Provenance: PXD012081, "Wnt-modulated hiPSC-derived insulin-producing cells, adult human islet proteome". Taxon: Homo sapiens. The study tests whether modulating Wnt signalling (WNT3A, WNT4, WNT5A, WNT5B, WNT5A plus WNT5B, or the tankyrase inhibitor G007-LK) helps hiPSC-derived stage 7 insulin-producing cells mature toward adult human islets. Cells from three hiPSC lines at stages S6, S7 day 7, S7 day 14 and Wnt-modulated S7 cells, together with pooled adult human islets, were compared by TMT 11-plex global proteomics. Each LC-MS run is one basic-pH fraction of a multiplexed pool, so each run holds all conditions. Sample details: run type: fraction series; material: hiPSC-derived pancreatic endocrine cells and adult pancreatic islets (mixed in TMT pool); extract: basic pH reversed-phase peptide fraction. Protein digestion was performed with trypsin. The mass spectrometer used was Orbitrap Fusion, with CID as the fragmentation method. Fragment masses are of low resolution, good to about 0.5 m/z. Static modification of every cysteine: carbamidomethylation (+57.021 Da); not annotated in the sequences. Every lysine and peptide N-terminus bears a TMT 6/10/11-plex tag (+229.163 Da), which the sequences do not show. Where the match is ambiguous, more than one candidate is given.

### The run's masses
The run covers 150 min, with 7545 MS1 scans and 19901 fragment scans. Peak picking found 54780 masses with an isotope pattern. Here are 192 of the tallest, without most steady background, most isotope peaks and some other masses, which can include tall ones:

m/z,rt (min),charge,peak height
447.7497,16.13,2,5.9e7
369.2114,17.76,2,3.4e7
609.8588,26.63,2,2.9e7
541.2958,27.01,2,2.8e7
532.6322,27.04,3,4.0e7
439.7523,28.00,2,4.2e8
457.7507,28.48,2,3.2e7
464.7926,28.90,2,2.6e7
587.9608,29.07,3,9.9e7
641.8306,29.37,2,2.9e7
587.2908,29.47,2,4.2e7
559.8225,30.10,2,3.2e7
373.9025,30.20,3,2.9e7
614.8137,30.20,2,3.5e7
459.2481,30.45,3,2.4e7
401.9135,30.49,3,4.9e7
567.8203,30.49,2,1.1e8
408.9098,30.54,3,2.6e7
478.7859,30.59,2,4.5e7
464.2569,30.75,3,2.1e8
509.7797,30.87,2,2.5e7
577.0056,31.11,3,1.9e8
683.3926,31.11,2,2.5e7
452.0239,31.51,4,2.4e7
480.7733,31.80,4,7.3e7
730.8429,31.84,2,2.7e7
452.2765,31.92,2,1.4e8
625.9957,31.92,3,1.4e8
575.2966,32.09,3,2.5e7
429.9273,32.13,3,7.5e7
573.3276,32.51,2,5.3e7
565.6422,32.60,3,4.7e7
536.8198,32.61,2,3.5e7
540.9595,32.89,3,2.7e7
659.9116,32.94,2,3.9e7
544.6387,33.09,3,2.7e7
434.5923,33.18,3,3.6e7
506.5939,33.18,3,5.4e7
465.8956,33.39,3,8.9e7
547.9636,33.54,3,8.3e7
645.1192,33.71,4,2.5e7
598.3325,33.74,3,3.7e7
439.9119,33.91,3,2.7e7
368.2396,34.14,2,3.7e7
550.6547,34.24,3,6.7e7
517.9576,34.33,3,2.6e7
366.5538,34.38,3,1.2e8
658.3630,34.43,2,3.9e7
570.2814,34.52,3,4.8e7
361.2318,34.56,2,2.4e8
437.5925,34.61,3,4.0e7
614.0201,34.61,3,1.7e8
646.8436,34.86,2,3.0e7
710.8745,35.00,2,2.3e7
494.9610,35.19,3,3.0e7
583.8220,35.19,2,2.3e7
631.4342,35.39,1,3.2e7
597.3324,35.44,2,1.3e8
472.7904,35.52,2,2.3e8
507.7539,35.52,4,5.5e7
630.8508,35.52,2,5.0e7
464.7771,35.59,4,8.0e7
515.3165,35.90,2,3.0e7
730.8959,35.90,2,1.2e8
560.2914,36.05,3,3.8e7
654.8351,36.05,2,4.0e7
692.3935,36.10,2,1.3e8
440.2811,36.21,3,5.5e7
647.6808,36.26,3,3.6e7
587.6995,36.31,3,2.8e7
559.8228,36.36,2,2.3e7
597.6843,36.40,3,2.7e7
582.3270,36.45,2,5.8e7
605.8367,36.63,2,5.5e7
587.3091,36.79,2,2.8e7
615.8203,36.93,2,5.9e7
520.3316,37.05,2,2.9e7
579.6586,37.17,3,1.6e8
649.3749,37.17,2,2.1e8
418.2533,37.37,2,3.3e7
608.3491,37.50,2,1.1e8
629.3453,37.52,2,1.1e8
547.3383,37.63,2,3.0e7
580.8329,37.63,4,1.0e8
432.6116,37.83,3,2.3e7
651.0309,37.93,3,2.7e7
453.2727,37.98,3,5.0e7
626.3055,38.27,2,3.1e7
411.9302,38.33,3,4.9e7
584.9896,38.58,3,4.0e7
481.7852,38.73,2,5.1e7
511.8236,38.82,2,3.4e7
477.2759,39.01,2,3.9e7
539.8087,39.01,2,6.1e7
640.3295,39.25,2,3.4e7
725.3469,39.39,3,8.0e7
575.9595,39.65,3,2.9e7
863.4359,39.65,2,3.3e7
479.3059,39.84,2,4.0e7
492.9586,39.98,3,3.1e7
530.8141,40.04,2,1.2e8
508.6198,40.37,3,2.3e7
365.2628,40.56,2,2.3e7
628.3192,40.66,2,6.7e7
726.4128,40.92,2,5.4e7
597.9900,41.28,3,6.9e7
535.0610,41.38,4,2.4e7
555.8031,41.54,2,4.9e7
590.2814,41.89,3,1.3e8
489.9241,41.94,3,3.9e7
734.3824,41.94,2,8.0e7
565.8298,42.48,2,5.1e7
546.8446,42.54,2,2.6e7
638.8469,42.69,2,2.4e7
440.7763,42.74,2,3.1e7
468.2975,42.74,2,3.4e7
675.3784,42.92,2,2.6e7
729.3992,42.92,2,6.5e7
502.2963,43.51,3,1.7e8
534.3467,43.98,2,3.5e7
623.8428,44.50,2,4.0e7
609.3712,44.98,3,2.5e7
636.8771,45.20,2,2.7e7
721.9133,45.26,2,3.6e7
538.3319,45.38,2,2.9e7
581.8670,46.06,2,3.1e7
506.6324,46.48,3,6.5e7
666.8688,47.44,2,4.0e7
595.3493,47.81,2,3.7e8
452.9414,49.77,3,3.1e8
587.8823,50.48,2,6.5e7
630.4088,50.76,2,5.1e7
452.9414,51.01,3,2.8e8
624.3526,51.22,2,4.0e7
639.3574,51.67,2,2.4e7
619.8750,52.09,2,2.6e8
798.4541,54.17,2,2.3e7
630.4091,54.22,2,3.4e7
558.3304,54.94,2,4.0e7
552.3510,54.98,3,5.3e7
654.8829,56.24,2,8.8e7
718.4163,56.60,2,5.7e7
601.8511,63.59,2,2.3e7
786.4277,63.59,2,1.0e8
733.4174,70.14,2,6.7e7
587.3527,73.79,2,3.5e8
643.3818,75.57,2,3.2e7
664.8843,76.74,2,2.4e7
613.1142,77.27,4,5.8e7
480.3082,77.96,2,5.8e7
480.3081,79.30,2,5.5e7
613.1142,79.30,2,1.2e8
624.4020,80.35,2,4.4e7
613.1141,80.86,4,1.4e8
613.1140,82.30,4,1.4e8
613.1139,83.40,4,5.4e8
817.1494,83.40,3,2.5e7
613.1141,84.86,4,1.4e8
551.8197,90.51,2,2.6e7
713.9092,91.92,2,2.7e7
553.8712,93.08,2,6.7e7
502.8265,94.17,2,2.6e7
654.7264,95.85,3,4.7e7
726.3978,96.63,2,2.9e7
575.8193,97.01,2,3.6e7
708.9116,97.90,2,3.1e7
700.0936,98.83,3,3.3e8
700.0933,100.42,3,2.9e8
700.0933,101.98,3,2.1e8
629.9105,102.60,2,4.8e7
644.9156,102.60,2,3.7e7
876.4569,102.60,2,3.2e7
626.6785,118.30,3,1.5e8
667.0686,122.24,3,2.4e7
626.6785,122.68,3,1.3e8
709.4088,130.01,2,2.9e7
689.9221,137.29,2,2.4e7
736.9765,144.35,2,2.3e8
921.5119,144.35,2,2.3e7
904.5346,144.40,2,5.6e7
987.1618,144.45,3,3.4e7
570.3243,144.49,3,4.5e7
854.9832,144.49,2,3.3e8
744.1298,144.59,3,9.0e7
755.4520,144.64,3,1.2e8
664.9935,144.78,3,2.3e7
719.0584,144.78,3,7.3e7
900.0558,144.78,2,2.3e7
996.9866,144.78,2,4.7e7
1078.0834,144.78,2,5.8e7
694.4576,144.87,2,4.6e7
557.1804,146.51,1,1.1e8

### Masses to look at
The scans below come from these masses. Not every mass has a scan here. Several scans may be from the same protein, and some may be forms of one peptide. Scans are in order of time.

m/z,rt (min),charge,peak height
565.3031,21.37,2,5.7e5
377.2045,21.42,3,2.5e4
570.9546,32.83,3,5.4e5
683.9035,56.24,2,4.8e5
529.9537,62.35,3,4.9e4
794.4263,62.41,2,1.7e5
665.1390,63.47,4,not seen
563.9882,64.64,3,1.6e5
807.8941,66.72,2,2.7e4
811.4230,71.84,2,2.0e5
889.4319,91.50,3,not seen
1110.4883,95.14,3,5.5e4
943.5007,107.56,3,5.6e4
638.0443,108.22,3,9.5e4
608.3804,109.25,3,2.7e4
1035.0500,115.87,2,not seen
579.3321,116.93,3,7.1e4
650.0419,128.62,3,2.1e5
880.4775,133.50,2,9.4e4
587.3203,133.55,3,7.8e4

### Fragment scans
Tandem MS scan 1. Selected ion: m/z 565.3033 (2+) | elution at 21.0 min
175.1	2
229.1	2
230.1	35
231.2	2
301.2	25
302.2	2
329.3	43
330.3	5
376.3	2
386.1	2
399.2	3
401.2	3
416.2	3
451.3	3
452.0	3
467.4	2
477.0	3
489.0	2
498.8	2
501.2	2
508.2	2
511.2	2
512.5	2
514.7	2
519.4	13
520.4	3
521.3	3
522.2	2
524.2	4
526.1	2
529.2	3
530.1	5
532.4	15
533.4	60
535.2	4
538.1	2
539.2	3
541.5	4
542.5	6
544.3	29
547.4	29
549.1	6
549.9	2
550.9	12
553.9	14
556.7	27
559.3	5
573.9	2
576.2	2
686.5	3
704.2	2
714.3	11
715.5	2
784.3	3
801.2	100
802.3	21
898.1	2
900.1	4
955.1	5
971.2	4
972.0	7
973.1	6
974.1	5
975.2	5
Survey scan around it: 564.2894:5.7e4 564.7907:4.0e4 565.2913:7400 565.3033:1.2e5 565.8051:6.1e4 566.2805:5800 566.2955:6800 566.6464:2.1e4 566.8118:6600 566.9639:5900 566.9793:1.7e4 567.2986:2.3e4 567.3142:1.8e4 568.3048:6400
Top hit: VPQCPSGR, high
From: Proteasomal ubiquitin receptor ADRM1 (ADRM1, Q16186)
Annotation: y4 (416.2); y5 (576.2); y6 (704.2); y7 (801.2); y7 2+ (401.2); b1 (329.3); b4 (714.3); y7-NH3 (784.3); a1 (301.2); b4 M+1 (715.5); y7 M+1 (802.3)

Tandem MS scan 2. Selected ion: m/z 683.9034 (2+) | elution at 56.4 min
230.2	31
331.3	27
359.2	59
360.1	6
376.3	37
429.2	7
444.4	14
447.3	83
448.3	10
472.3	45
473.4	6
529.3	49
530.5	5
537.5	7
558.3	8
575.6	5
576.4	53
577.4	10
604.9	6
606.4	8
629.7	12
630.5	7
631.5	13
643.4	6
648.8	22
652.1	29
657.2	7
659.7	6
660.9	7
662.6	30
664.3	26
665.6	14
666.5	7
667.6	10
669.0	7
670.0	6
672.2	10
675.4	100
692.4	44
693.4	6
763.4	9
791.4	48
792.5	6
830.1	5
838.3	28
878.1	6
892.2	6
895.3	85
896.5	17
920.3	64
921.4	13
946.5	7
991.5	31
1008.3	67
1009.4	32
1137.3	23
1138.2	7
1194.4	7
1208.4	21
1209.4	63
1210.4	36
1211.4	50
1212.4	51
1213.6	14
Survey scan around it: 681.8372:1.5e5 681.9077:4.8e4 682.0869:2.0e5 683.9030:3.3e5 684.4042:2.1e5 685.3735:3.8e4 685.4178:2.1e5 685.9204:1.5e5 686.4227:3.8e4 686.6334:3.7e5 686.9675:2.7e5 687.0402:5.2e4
Top hit: ELGYVEAK, very high
From: Lysyl oxidase homolog 2 (LOXL2, Q9Y4K0)
Annotation: y1 (376.3); y2 (447.3); y3 (576.4); y4 (675.4); y5 (838.3); y6 (895.3); b1 (359.2); b2 (472.3); b3 (529.3); b4 (692.4); b5 (791.4); b7 (991.5); y3-H2O (558.3); a1 (331.3); a2 (444.4); b1 M+1 (360.1); b2 M+1 (473.4); b3 M+1 (530.5); y3 M+1 (577.4); b4 M+1 (693.4); b5 M+1 (792.5)

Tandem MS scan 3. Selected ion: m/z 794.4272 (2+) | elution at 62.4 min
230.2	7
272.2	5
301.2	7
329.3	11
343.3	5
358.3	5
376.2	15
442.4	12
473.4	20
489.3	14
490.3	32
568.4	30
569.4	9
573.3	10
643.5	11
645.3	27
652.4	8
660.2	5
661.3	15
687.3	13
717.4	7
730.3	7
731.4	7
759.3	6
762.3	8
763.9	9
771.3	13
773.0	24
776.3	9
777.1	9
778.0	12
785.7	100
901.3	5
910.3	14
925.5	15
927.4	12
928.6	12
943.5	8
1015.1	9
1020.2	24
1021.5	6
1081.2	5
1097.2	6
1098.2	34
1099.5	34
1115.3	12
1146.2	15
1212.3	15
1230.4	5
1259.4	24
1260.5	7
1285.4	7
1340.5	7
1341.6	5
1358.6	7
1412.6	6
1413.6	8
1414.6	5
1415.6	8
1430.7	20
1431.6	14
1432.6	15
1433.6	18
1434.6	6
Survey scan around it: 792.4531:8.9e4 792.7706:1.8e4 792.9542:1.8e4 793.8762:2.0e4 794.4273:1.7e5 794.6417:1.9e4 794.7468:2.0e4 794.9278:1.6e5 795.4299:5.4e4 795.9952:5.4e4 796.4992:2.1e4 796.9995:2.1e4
Top hit: VLMNLQNNEAGR, very high
From: Protein Wnt-5b (WNT5B, Q9H1J7)
Annotation: y6 (660.2); y8 (901.3); y9 (1015.1); y10 (1146.2); y11 (1259.4); b1 (329.3); b3 (573.3); b4 (687.3); b9 (1285.4); b11 (1413.6); b6-H2O (910.3); a1 (301.2); b2 or y8-H2O 2+ (442.4); parent-H2O 2+ (785.7); y11 M+1 (1260.5); b11 M+1 (1414.6)

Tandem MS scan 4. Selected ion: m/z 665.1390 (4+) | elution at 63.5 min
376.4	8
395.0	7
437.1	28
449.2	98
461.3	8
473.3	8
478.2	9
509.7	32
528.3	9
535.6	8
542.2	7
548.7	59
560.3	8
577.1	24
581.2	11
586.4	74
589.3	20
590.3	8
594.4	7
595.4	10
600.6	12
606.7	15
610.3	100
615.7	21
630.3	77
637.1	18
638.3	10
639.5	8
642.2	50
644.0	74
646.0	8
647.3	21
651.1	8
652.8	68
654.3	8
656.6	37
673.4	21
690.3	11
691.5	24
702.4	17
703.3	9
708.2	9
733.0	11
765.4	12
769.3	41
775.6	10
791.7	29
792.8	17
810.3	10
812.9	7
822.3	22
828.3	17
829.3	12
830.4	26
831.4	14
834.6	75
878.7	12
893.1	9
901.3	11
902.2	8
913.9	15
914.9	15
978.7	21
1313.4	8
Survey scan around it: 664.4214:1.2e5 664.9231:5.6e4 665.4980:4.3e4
Top hit: VKADKDSPNLAQLQQASR picked at isotope +1, moderate
From: Huntingtin-interacting protein 1 (HIP1, O00291), if the peptide is right
Annotation: y4 (461.3); y5 (589.3); y6 (702.4); y7 (830.4); y8 (901.3); y12 2+ (656.6); y14 2+ (893.1); b4 2+ (437.1); b5 2+ (615.7); b9 2+ (822.3); b9 3+ (548.7); b10 2+ (878.7); b10 3+ (586.4); b11 2+ (913.9); b12 3+ (652.8); b13 3+ (690.3); b14 3+ (733.0); b15 3+ (775.6); b17 3+ (828.3); b9-H2O 2+ (812.9); y5 M+1 (590.3); y6 M+1 (703.3); y7 M+1 (831.4); y8 M+1 (902.2)

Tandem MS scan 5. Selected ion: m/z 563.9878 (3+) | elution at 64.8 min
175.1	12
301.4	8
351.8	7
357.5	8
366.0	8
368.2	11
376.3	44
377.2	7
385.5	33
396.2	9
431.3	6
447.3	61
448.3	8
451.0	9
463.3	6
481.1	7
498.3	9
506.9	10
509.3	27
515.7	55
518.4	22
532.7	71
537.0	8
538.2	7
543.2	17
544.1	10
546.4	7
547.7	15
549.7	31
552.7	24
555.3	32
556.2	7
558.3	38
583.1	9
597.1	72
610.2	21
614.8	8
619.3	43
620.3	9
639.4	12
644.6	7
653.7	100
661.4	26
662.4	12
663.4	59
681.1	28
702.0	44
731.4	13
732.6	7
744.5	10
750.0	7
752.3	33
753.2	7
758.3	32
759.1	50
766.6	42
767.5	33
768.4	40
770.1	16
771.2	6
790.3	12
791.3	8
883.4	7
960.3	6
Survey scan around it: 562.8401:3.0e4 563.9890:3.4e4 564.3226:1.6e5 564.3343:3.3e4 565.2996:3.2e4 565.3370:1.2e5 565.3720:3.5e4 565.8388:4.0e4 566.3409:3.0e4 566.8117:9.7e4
Top hit: TNREGLEYIPLR, very high
From: Delta(24)-sterol reductase (DHCR24, Q15392)
Annotation: y1 (175.1); y4 (498.3); y5 (661.4); y6 (790.3); y6 2+ (396.2); b3 2+ (301.4); b4 2+ (366.0); b6 2+ (451.0); b7 2+ (515.7); b8 2+ (597.1); b9 2+ (653.7); b10 2+ (702.0); b11 2+ (758.3); y3-NH3 (368.2); parent-H2O 3+ (558.3); y5 M+1 (662.4)

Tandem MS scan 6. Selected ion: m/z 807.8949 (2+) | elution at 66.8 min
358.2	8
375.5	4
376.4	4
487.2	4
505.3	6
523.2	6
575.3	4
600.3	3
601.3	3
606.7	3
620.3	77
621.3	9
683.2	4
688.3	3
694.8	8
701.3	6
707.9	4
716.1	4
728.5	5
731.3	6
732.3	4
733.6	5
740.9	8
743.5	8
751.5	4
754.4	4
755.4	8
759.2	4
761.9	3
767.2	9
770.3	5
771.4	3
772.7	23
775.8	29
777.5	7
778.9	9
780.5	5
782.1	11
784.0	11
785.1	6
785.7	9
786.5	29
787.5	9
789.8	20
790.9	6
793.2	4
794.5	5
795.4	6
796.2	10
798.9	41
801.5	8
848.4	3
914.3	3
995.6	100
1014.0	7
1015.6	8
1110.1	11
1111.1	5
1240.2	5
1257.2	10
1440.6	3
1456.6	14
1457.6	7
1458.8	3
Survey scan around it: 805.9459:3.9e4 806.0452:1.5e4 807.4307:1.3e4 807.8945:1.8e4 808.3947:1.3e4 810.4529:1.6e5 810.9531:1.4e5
Top hit: QFN[+0.9840]FCSPETVR, very high
From: Pancreatic triacylglycerol lipase (PNLIP, P16233)
Annotation: y5 (601.3); y6 (688.3); y7 (848.4); y8 (995.6); y10 (1257.2); b2 (505.3); b3 (620.3); b4 (767.2); b10 (1440.6); parent-H2O 2+ (798.9); b3 M+1 (621.3)

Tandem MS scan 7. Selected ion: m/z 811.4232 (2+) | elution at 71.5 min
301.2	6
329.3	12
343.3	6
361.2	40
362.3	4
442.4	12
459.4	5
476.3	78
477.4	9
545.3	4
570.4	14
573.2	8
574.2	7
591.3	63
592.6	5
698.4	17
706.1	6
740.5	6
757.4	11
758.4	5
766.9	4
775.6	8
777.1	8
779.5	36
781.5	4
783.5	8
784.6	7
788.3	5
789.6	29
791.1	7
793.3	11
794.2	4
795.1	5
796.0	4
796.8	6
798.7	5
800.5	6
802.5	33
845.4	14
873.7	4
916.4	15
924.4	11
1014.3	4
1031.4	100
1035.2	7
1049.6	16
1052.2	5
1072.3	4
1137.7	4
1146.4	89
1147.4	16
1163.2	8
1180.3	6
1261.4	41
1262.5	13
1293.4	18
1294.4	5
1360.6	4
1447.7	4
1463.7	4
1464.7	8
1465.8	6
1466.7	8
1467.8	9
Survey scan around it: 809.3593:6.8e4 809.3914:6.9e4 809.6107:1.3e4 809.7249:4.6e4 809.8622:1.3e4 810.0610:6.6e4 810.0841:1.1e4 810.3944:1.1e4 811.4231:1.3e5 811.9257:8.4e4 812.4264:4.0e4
Top hit: VLQQFADN[+0.9840]DVSR, very high
From: Peroxisomal multifunctional enzyme type 2 (HSD17B4, P51659)
Annotation: y3 (361.2); y4 (476.3); y5 (591.3); y6 (706.1); y7 (777.1); y8 (924.4); y11 (1293.4); b1 (329.3); b2 (442.4); b3 (570.4); b4 (698.4); b5 (845.4); b6 (916.4); b7 (1031.4); b8 (1146.4); b9 (1261.4); b10 (1360.6); b11 (1447.7); y3-H2O (343.3); y5-H2O (573.2); a1 (301.2); parent-H2O 2+ (802.5); y3 M+1 (362.3); y4 M+1 (477.4); b8 M+1 (1147.4); b9 M+1 (1262.5); y11 M+1 (1294.4)

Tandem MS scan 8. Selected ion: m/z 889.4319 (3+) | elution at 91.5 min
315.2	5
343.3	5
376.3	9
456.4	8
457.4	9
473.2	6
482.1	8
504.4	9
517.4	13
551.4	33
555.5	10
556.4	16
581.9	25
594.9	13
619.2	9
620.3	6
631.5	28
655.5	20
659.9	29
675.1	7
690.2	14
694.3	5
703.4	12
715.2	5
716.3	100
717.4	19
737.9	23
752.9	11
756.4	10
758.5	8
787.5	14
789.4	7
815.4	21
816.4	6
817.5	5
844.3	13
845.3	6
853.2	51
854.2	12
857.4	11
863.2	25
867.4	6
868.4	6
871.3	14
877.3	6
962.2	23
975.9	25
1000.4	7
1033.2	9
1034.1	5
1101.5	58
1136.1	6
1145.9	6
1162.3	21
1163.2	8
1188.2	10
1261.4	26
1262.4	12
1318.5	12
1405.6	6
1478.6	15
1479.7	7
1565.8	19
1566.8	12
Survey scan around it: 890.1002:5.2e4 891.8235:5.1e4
Top hit: TQCPVFAEVGCSPCGAPDQK, very high
From: Probable E3 ubiquitin-protein ligase HECTD4 (HECTD4, Q9Y4D8)
Annotation: y1 (376.3); y2 (504.4); y5 (787.5); y6 (844.3); y8 (1101.5); y8 2+ (551.4); y9 2+ (594.9); y10 2+ (675.1); y11 (1405.6); y11 2+ (703.4); y12 2+ (752.9); y14 2+ (853.2); b5 (815.4); b7 2+ (517.4); b8 2+ (581.9); b9 (1261.4); b10 (1318.5); b10 2+ (659.9); b11 (1478.6); b12 (1565.8); b19 2+ (1145.9); y11-H2O 2+ (694.3); y3 or b3 (619.2); y4 or b4 (716.3); y16 2+ or b16 2+ (975.9); b5 M+1 (816.4); y6 M+1 (845.3); b9 M+1 (1262.4); b11 M+1 (1479.7); b12 M+1 (1566.8)

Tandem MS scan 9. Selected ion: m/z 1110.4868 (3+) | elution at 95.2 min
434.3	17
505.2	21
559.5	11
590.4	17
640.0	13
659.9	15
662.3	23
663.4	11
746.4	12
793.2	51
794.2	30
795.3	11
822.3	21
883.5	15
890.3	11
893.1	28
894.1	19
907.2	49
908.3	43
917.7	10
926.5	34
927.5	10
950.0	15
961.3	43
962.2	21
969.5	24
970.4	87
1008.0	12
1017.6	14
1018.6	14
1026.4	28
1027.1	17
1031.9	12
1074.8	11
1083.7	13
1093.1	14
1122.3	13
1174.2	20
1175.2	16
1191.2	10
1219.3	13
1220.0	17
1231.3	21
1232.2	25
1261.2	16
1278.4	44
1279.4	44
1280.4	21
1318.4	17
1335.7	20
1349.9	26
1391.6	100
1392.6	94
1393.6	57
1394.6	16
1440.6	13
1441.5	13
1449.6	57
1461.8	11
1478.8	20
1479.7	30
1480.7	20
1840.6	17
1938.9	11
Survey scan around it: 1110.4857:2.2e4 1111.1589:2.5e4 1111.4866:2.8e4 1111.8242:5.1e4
Top hit: TSMICAGGDGVISSCNGDSGGPLNCQASDGR, very high
From: Chymotrypsin-like elastase family member 2A (CELA2A, P08217)
Annotation: y4 (434.3); y5 (505.2); y7 (793.2); y8 (907.2); y10 2+ (559.5); y11 (1174.2); y12 (1231.3); y13 (1318.4); y13 2+ (659.9); y18 2+ (926.5); y20 2+ (1026.4); y25 2+ (1219.3); b4 (662.3); b5 (822.3); b6 (893.1); b9 (1122.3); b11 (1278.4); b12 (1391.6); b13 (1478.8); y8-NH3 (890.3); b4 M+1 (663.4); y7 M+1 (794.2); b6 M+1 (894.1); y11 M+1 (1175.2); b11 M+1 (1279.4); b12 M+1 (1392.6)

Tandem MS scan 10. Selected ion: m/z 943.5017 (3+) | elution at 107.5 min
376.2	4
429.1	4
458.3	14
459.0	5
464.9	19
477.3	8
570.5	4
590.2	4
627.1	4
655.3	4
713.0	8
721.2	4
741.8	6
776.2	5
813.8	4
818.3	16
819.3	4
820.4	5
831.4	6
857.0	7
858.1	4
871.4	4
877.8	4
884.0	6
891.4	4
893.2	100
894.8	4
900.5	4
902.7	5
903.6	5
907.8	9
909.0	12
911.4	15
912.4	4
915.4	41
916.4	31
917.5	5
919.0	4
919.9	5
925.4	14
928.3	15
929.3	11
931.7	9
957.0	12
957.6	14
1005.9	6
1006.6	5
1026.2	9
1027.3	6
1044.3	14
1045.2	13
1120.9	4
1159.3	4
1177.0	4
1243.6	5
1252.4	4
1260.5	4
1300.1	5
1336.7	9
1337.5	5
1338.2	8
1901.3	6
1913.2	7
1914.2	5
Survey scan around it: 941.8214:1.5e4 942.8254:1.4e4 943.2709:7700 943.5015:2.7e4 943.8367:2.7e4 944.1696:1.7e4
Top hit: LGQERDPGGITAGSTDEPPMLTK, very high
From: B-cell CLL/lymphoma 7 protein family member C (BCL7C, Q8WUZ0)
Annotation: y1 (376.2); y2 (477.3); y3 (590.2); y4 (721.2); y5 (818.3); y6 (915.4); y6 2+ (458.3); y7 (1044.3); y8 (1159.3); y9 (1260.5); b6 (928.3); b6 2+ (464.9); b9 2+ (570.5); b10 (1252.4); b12 2+ (713.0); b16 2+ (893.2); b17 2+ (957.6); b18 2+ (1005.9); b6-NH3 (911.4); y5 M+1 (819.3); b6-NH3 M+1 (912.4); y6 M+1 (916.4); b6 M+1 (929.3)

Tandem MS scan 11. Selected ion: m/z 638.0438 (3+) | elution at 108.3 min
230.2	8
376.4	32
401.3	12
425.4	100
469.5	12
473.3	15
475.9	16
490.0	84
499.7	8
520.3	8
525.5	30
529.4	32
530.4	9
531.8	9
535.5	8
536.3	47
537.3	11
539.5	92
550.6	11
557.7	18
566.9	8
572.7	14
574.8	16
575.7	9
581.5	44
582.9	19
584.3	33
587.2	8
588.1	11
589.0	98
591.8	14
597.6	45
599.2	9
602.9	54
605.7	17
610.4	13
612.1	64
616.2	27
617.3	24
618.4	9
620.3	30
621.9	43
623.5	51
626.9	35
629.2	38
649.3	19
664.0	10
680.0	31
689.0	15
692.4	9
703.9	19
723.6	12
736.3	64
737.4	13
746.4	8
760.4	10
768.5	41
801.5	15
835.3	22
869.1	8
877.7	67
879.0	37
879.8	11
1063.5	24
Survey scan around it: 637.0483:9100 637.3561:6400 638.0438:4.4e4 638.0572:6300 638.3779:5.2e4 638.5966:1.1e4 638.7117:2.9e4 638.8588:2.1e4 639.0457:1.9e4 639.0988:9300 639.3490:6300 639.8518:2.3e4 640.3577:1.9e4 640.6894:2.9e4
Top hit: KFDEVVSLCK, very high
From: GPI ethanolamine phosphate transferase 1 (PIGN, O95427)
Annotation: y1 (376.4); y2 (536.3); y3 (649.3); y4 (736.3); y5 (835.3); y7 (1063.5); b1 (587.2); b3 2+ (425.4); b4 2+ (490.0); b5 2+ (539.5); b6 2+ (589.0); b8 2+ (689.0); y2 M+1 (537.3); y4 M+1 (737.4)

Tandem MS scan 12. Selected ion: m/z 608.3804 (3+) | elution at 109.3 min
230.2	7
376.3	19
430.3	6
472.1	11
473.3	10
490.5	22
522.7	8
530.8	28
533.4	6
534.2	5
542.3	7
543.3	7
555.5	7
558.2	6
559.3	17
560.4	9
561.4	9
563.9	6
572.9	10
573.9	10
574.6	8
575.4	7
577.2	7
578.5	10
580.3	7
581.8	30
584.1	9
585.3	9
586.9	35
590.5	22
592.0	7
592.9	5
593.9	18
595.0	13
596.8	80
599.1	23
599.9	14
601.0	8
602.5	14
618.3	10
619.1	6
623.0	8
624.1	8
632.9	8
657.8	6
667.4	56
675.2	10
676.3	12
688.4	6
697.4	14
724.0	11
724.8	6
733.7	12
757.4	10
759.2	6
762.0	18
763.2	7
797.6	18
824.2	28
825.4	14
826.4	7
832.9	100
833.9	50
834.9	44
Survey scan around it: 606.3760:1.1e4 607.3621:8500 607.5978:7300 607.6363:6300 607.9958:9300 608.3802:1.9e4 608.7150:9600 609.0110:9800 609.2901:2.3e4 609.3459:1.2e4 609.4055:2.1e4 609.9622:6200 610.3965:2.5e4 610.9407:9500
Top hit: AEEVVSFVKK, very high
From: FUN14 domain-containing protein 2 (FUNDC2, Q9BWH2)
Annotation: y1 (376.3); y2 (733.7); y3 (832.9); y4 2+ (490.5); y7 2+ (632.9); y8 2+ (697.4); y9 2+ (762.0); b2 (430.3); b3 (559.3); b5 (757.4); parent-H2O 3+ (602.5); y3 M+1 (833.9)

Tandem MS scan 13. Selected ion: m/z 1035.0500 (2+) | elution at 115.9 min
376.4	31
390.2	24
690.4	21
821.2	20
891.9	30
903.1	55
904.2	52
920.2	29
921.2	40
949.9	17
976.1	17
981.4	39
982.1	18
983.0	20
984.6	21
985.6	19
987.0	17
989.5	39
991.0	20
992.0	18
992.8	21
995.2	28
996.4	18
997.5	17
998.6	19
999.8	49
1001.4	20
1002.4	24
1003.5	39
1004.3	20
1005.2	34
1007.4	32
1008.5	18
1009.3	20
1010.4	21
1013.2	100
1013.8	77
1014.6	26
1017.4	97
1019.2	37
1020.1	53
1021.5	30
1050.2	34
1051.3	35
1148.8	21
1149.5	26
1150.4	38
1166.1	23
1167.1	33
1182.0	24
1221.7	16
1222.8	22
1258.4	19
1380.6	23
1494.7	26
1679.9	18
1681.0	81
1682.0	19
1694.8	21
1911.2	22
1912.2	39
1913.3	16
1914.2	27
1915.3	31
Top hit: CPSCSVVFGGVNSIK, high
From: Zinc finger protein 687 (ZNF687, Q8N1G0)
Annotation: y4 (690.4); y7 (903.1); y8 (1050.2); y9 (1149.5); y14 (1679.9); b1 (390.2); b5 (821.2); b6 (920.2); b7 (1019.2); b8 (1166.1); b7-H2O (1001.4)

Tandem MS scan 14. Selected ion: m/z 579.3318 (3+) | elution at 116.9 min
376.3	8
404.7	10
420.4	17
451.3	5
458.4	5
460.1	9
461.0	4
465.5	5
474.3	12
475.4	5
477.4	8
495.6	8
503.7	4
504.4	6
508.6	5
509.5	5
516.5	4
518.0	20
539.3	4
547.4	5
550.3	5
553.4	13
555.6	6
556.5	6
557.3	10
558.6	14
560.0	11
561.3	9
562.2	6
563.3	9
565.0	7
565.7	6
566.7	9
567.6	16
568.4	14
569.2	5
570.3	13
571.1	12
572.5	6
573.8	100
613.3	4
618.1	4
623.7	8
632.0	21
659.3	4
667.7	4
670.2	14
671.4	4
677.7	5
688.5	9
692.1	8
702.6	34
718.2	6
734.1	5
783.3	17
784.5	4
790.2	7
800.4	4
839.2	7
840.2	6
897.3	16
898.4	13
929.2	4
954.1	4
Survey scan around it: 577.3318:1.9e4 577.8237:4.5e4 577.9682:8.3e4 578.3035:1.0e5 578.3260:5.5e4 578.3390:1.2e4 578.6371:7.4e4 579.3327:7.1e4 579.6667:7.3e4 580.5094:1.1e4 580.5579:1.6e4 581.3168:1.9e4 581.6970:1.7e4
Top hit: INVGGLNHEVLWR, very high
From: Potassium voltage-gated channel subfamily B member 2 (KCNB2, Q92953)
Annotation: y3 (474.3); y5 (702.6); y6 (839.2); y6 2+ (420.4); y7 2+ (477.4); b4 (613.3); b5 (670.2); b6 (783.3); b7 (897.3); b8 2+ (518.0); b10 2+ (632.0); y9-H2O 2+ (553.4); b11 2+ or y12-H2O 2+ (688.5); y3 M+1 (475.4); b5 M+1 (671.4); b6 M+1 (784.5)

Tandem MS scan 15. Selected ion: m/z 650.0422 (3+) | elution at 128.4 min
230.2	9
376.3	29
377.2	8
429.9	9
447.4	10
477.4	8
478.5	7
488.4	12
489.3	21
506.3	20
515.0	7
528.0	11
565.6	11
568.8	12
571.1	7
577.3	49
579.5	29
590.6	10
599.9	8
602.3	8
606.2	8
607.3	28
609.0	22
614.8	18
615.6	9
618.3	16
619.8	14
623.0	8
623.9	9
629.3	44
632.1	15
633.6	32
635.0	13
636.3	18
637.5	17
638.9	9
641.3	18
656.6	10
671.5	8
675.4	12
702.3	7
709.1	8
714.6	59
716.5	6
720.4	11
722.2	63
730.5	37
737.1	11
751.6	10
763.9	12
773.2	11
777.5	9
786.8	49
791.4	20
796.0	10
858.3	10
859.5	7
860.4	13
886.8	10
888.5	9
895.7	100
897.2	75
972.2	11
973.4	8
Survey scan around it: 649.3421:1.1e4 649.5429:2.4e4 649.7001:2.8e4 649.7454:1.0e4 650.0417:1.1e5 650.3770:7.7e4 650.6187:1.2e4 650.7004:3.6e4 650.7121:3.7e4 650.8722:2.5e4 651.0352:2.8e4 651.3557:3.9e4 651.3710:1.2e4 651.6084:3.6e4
Top hit: FEPVRGLEAICAK, very high
From: Delta(24)-sterol reductase (DHCR24, Q15392)
Annotation: y1 (376.3); y2 (447.4); y3 (607.3); y4 (720.4); y5 (791.4); y9 2+ (623.9); y11 2+ (722.2); b2 (506.3); b5 (858.3); b5 2+ (429.9); b7 2+ (515.0); b8 2+ (579.5); b10 2+ (671.5); b11 2+ (751.6); b9 2+ or y9-H2O 2+ (614.8); b12 2+ or y12 2+ (786.8)

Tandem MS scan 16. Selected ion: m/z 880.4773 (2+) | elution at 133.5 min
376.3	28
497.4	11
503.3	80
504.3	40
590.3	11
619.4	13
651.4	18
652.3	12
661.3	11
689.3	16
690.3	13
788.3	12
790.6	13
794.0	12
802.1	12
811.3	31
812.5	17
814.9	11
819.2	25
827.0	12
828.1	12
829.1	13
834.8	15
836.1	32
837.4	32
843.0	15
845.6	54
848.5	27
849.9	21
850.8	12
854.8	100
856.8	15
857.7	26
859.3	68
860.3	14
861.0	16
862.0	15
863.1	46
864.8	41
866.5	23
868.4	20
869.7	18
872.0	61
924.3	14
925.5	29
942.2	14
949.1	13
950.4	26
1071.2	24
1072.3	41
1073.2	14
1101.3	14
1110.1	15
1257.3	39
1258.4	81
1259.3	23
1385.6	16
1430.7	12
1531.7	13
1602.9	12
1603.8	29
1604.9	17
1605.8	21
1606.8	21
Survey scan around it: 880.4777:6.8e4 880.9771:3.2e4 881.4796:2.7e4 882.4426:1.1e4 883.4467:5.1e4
Top hit: TGDSVFLCFQK, very high
From: Ras-related protein Rab-28 (RAB28, P51157)
Annotation: y1 (376.3); y3 (651.4); y4 (811.3); y5 (924.3); y6 (1071.2); y8 (1257.3); b3 (503.3); b4 (590.3); b5 (689.3); b6 (836.1); y4 M+1 (812.5)

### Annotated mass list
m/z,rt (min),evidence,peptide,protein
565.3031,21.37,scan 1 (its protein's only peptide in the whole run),VPQCPSGR,ADRM1 (rests on one peptide)
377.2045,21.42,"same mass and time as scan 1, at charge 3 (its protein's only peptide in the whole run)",VPQCPSGR,ADRM1 (rests on one peptide)
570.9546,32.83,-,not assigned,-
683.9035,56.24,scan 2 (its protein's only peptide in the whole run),ELGYVEAK,LOXL2 (rests on one peptide)
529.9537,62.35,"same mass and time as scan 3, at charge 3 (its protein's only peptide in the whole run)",VLMNLQNNEAGR,WNT5B (rests on one peptide)
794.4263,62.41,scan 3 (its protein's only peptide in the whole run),VLMNLQNNEAGR,WNT5B (rests on one peptide)
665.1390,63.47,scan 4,VKADKDSPNLAQLQQASR picked at isotope +1 (uncertain),"HIP1, if the peptide is right"
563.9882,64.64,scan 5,TNREGLEYIPLR,DHCR24
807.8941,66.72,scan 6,QFN[+0.9840]FCSPETVR,PNLIP
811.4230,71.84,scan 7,VLQQFADN[+0.9840]DVSR,HSD17B4
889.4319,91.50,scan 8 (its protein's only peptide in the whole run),TQCPVFAEVGCSPCGAPDQK,HECTD4 (rests on one peptide)
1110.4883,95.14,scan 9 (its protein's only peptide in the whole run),TSMICAGGDGVISSCNGDSGGPLNCQASDGR,CELA2A (rests on one peptide)
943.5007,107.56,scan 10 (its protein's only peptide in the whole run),LGQERDPGGITAGSTDEPPMLTK,BCL7C (rests on one peptide)
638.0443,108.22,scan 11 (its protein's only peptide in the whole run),KFDEVVSLCK,PIGN (rests on one peptide)
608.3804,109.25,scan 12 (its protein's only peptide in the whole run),AEEVVSFVKK,FUNDC2 (rests on one peptide)
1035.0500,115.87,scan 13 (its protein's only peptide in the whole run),CPSCSVVFGGVNSIK,ZNF687 (rests on one peptide)
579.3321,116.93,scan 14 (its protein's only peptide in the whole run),INVGGLNHEVLWR,KCNB2 (rests on one peptide)
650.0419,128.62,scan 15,FEPVRGLEAICAK,DHCR24
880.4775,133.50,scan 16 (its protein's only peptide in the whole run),TGDSVFLCFQK,RAB28 (rests on one peptide)
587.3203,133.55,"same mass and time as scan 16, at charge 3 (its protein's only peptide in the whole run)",TGDSVFLCFQK,RAB28 (rests on one peptide)

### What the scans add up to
- Scans 5 and 15: 2 peptides of Delta(24)-sterol reductase (DHCR24, Q15392). These scans cover residues 242-254 and 314-325 of its 516 residues.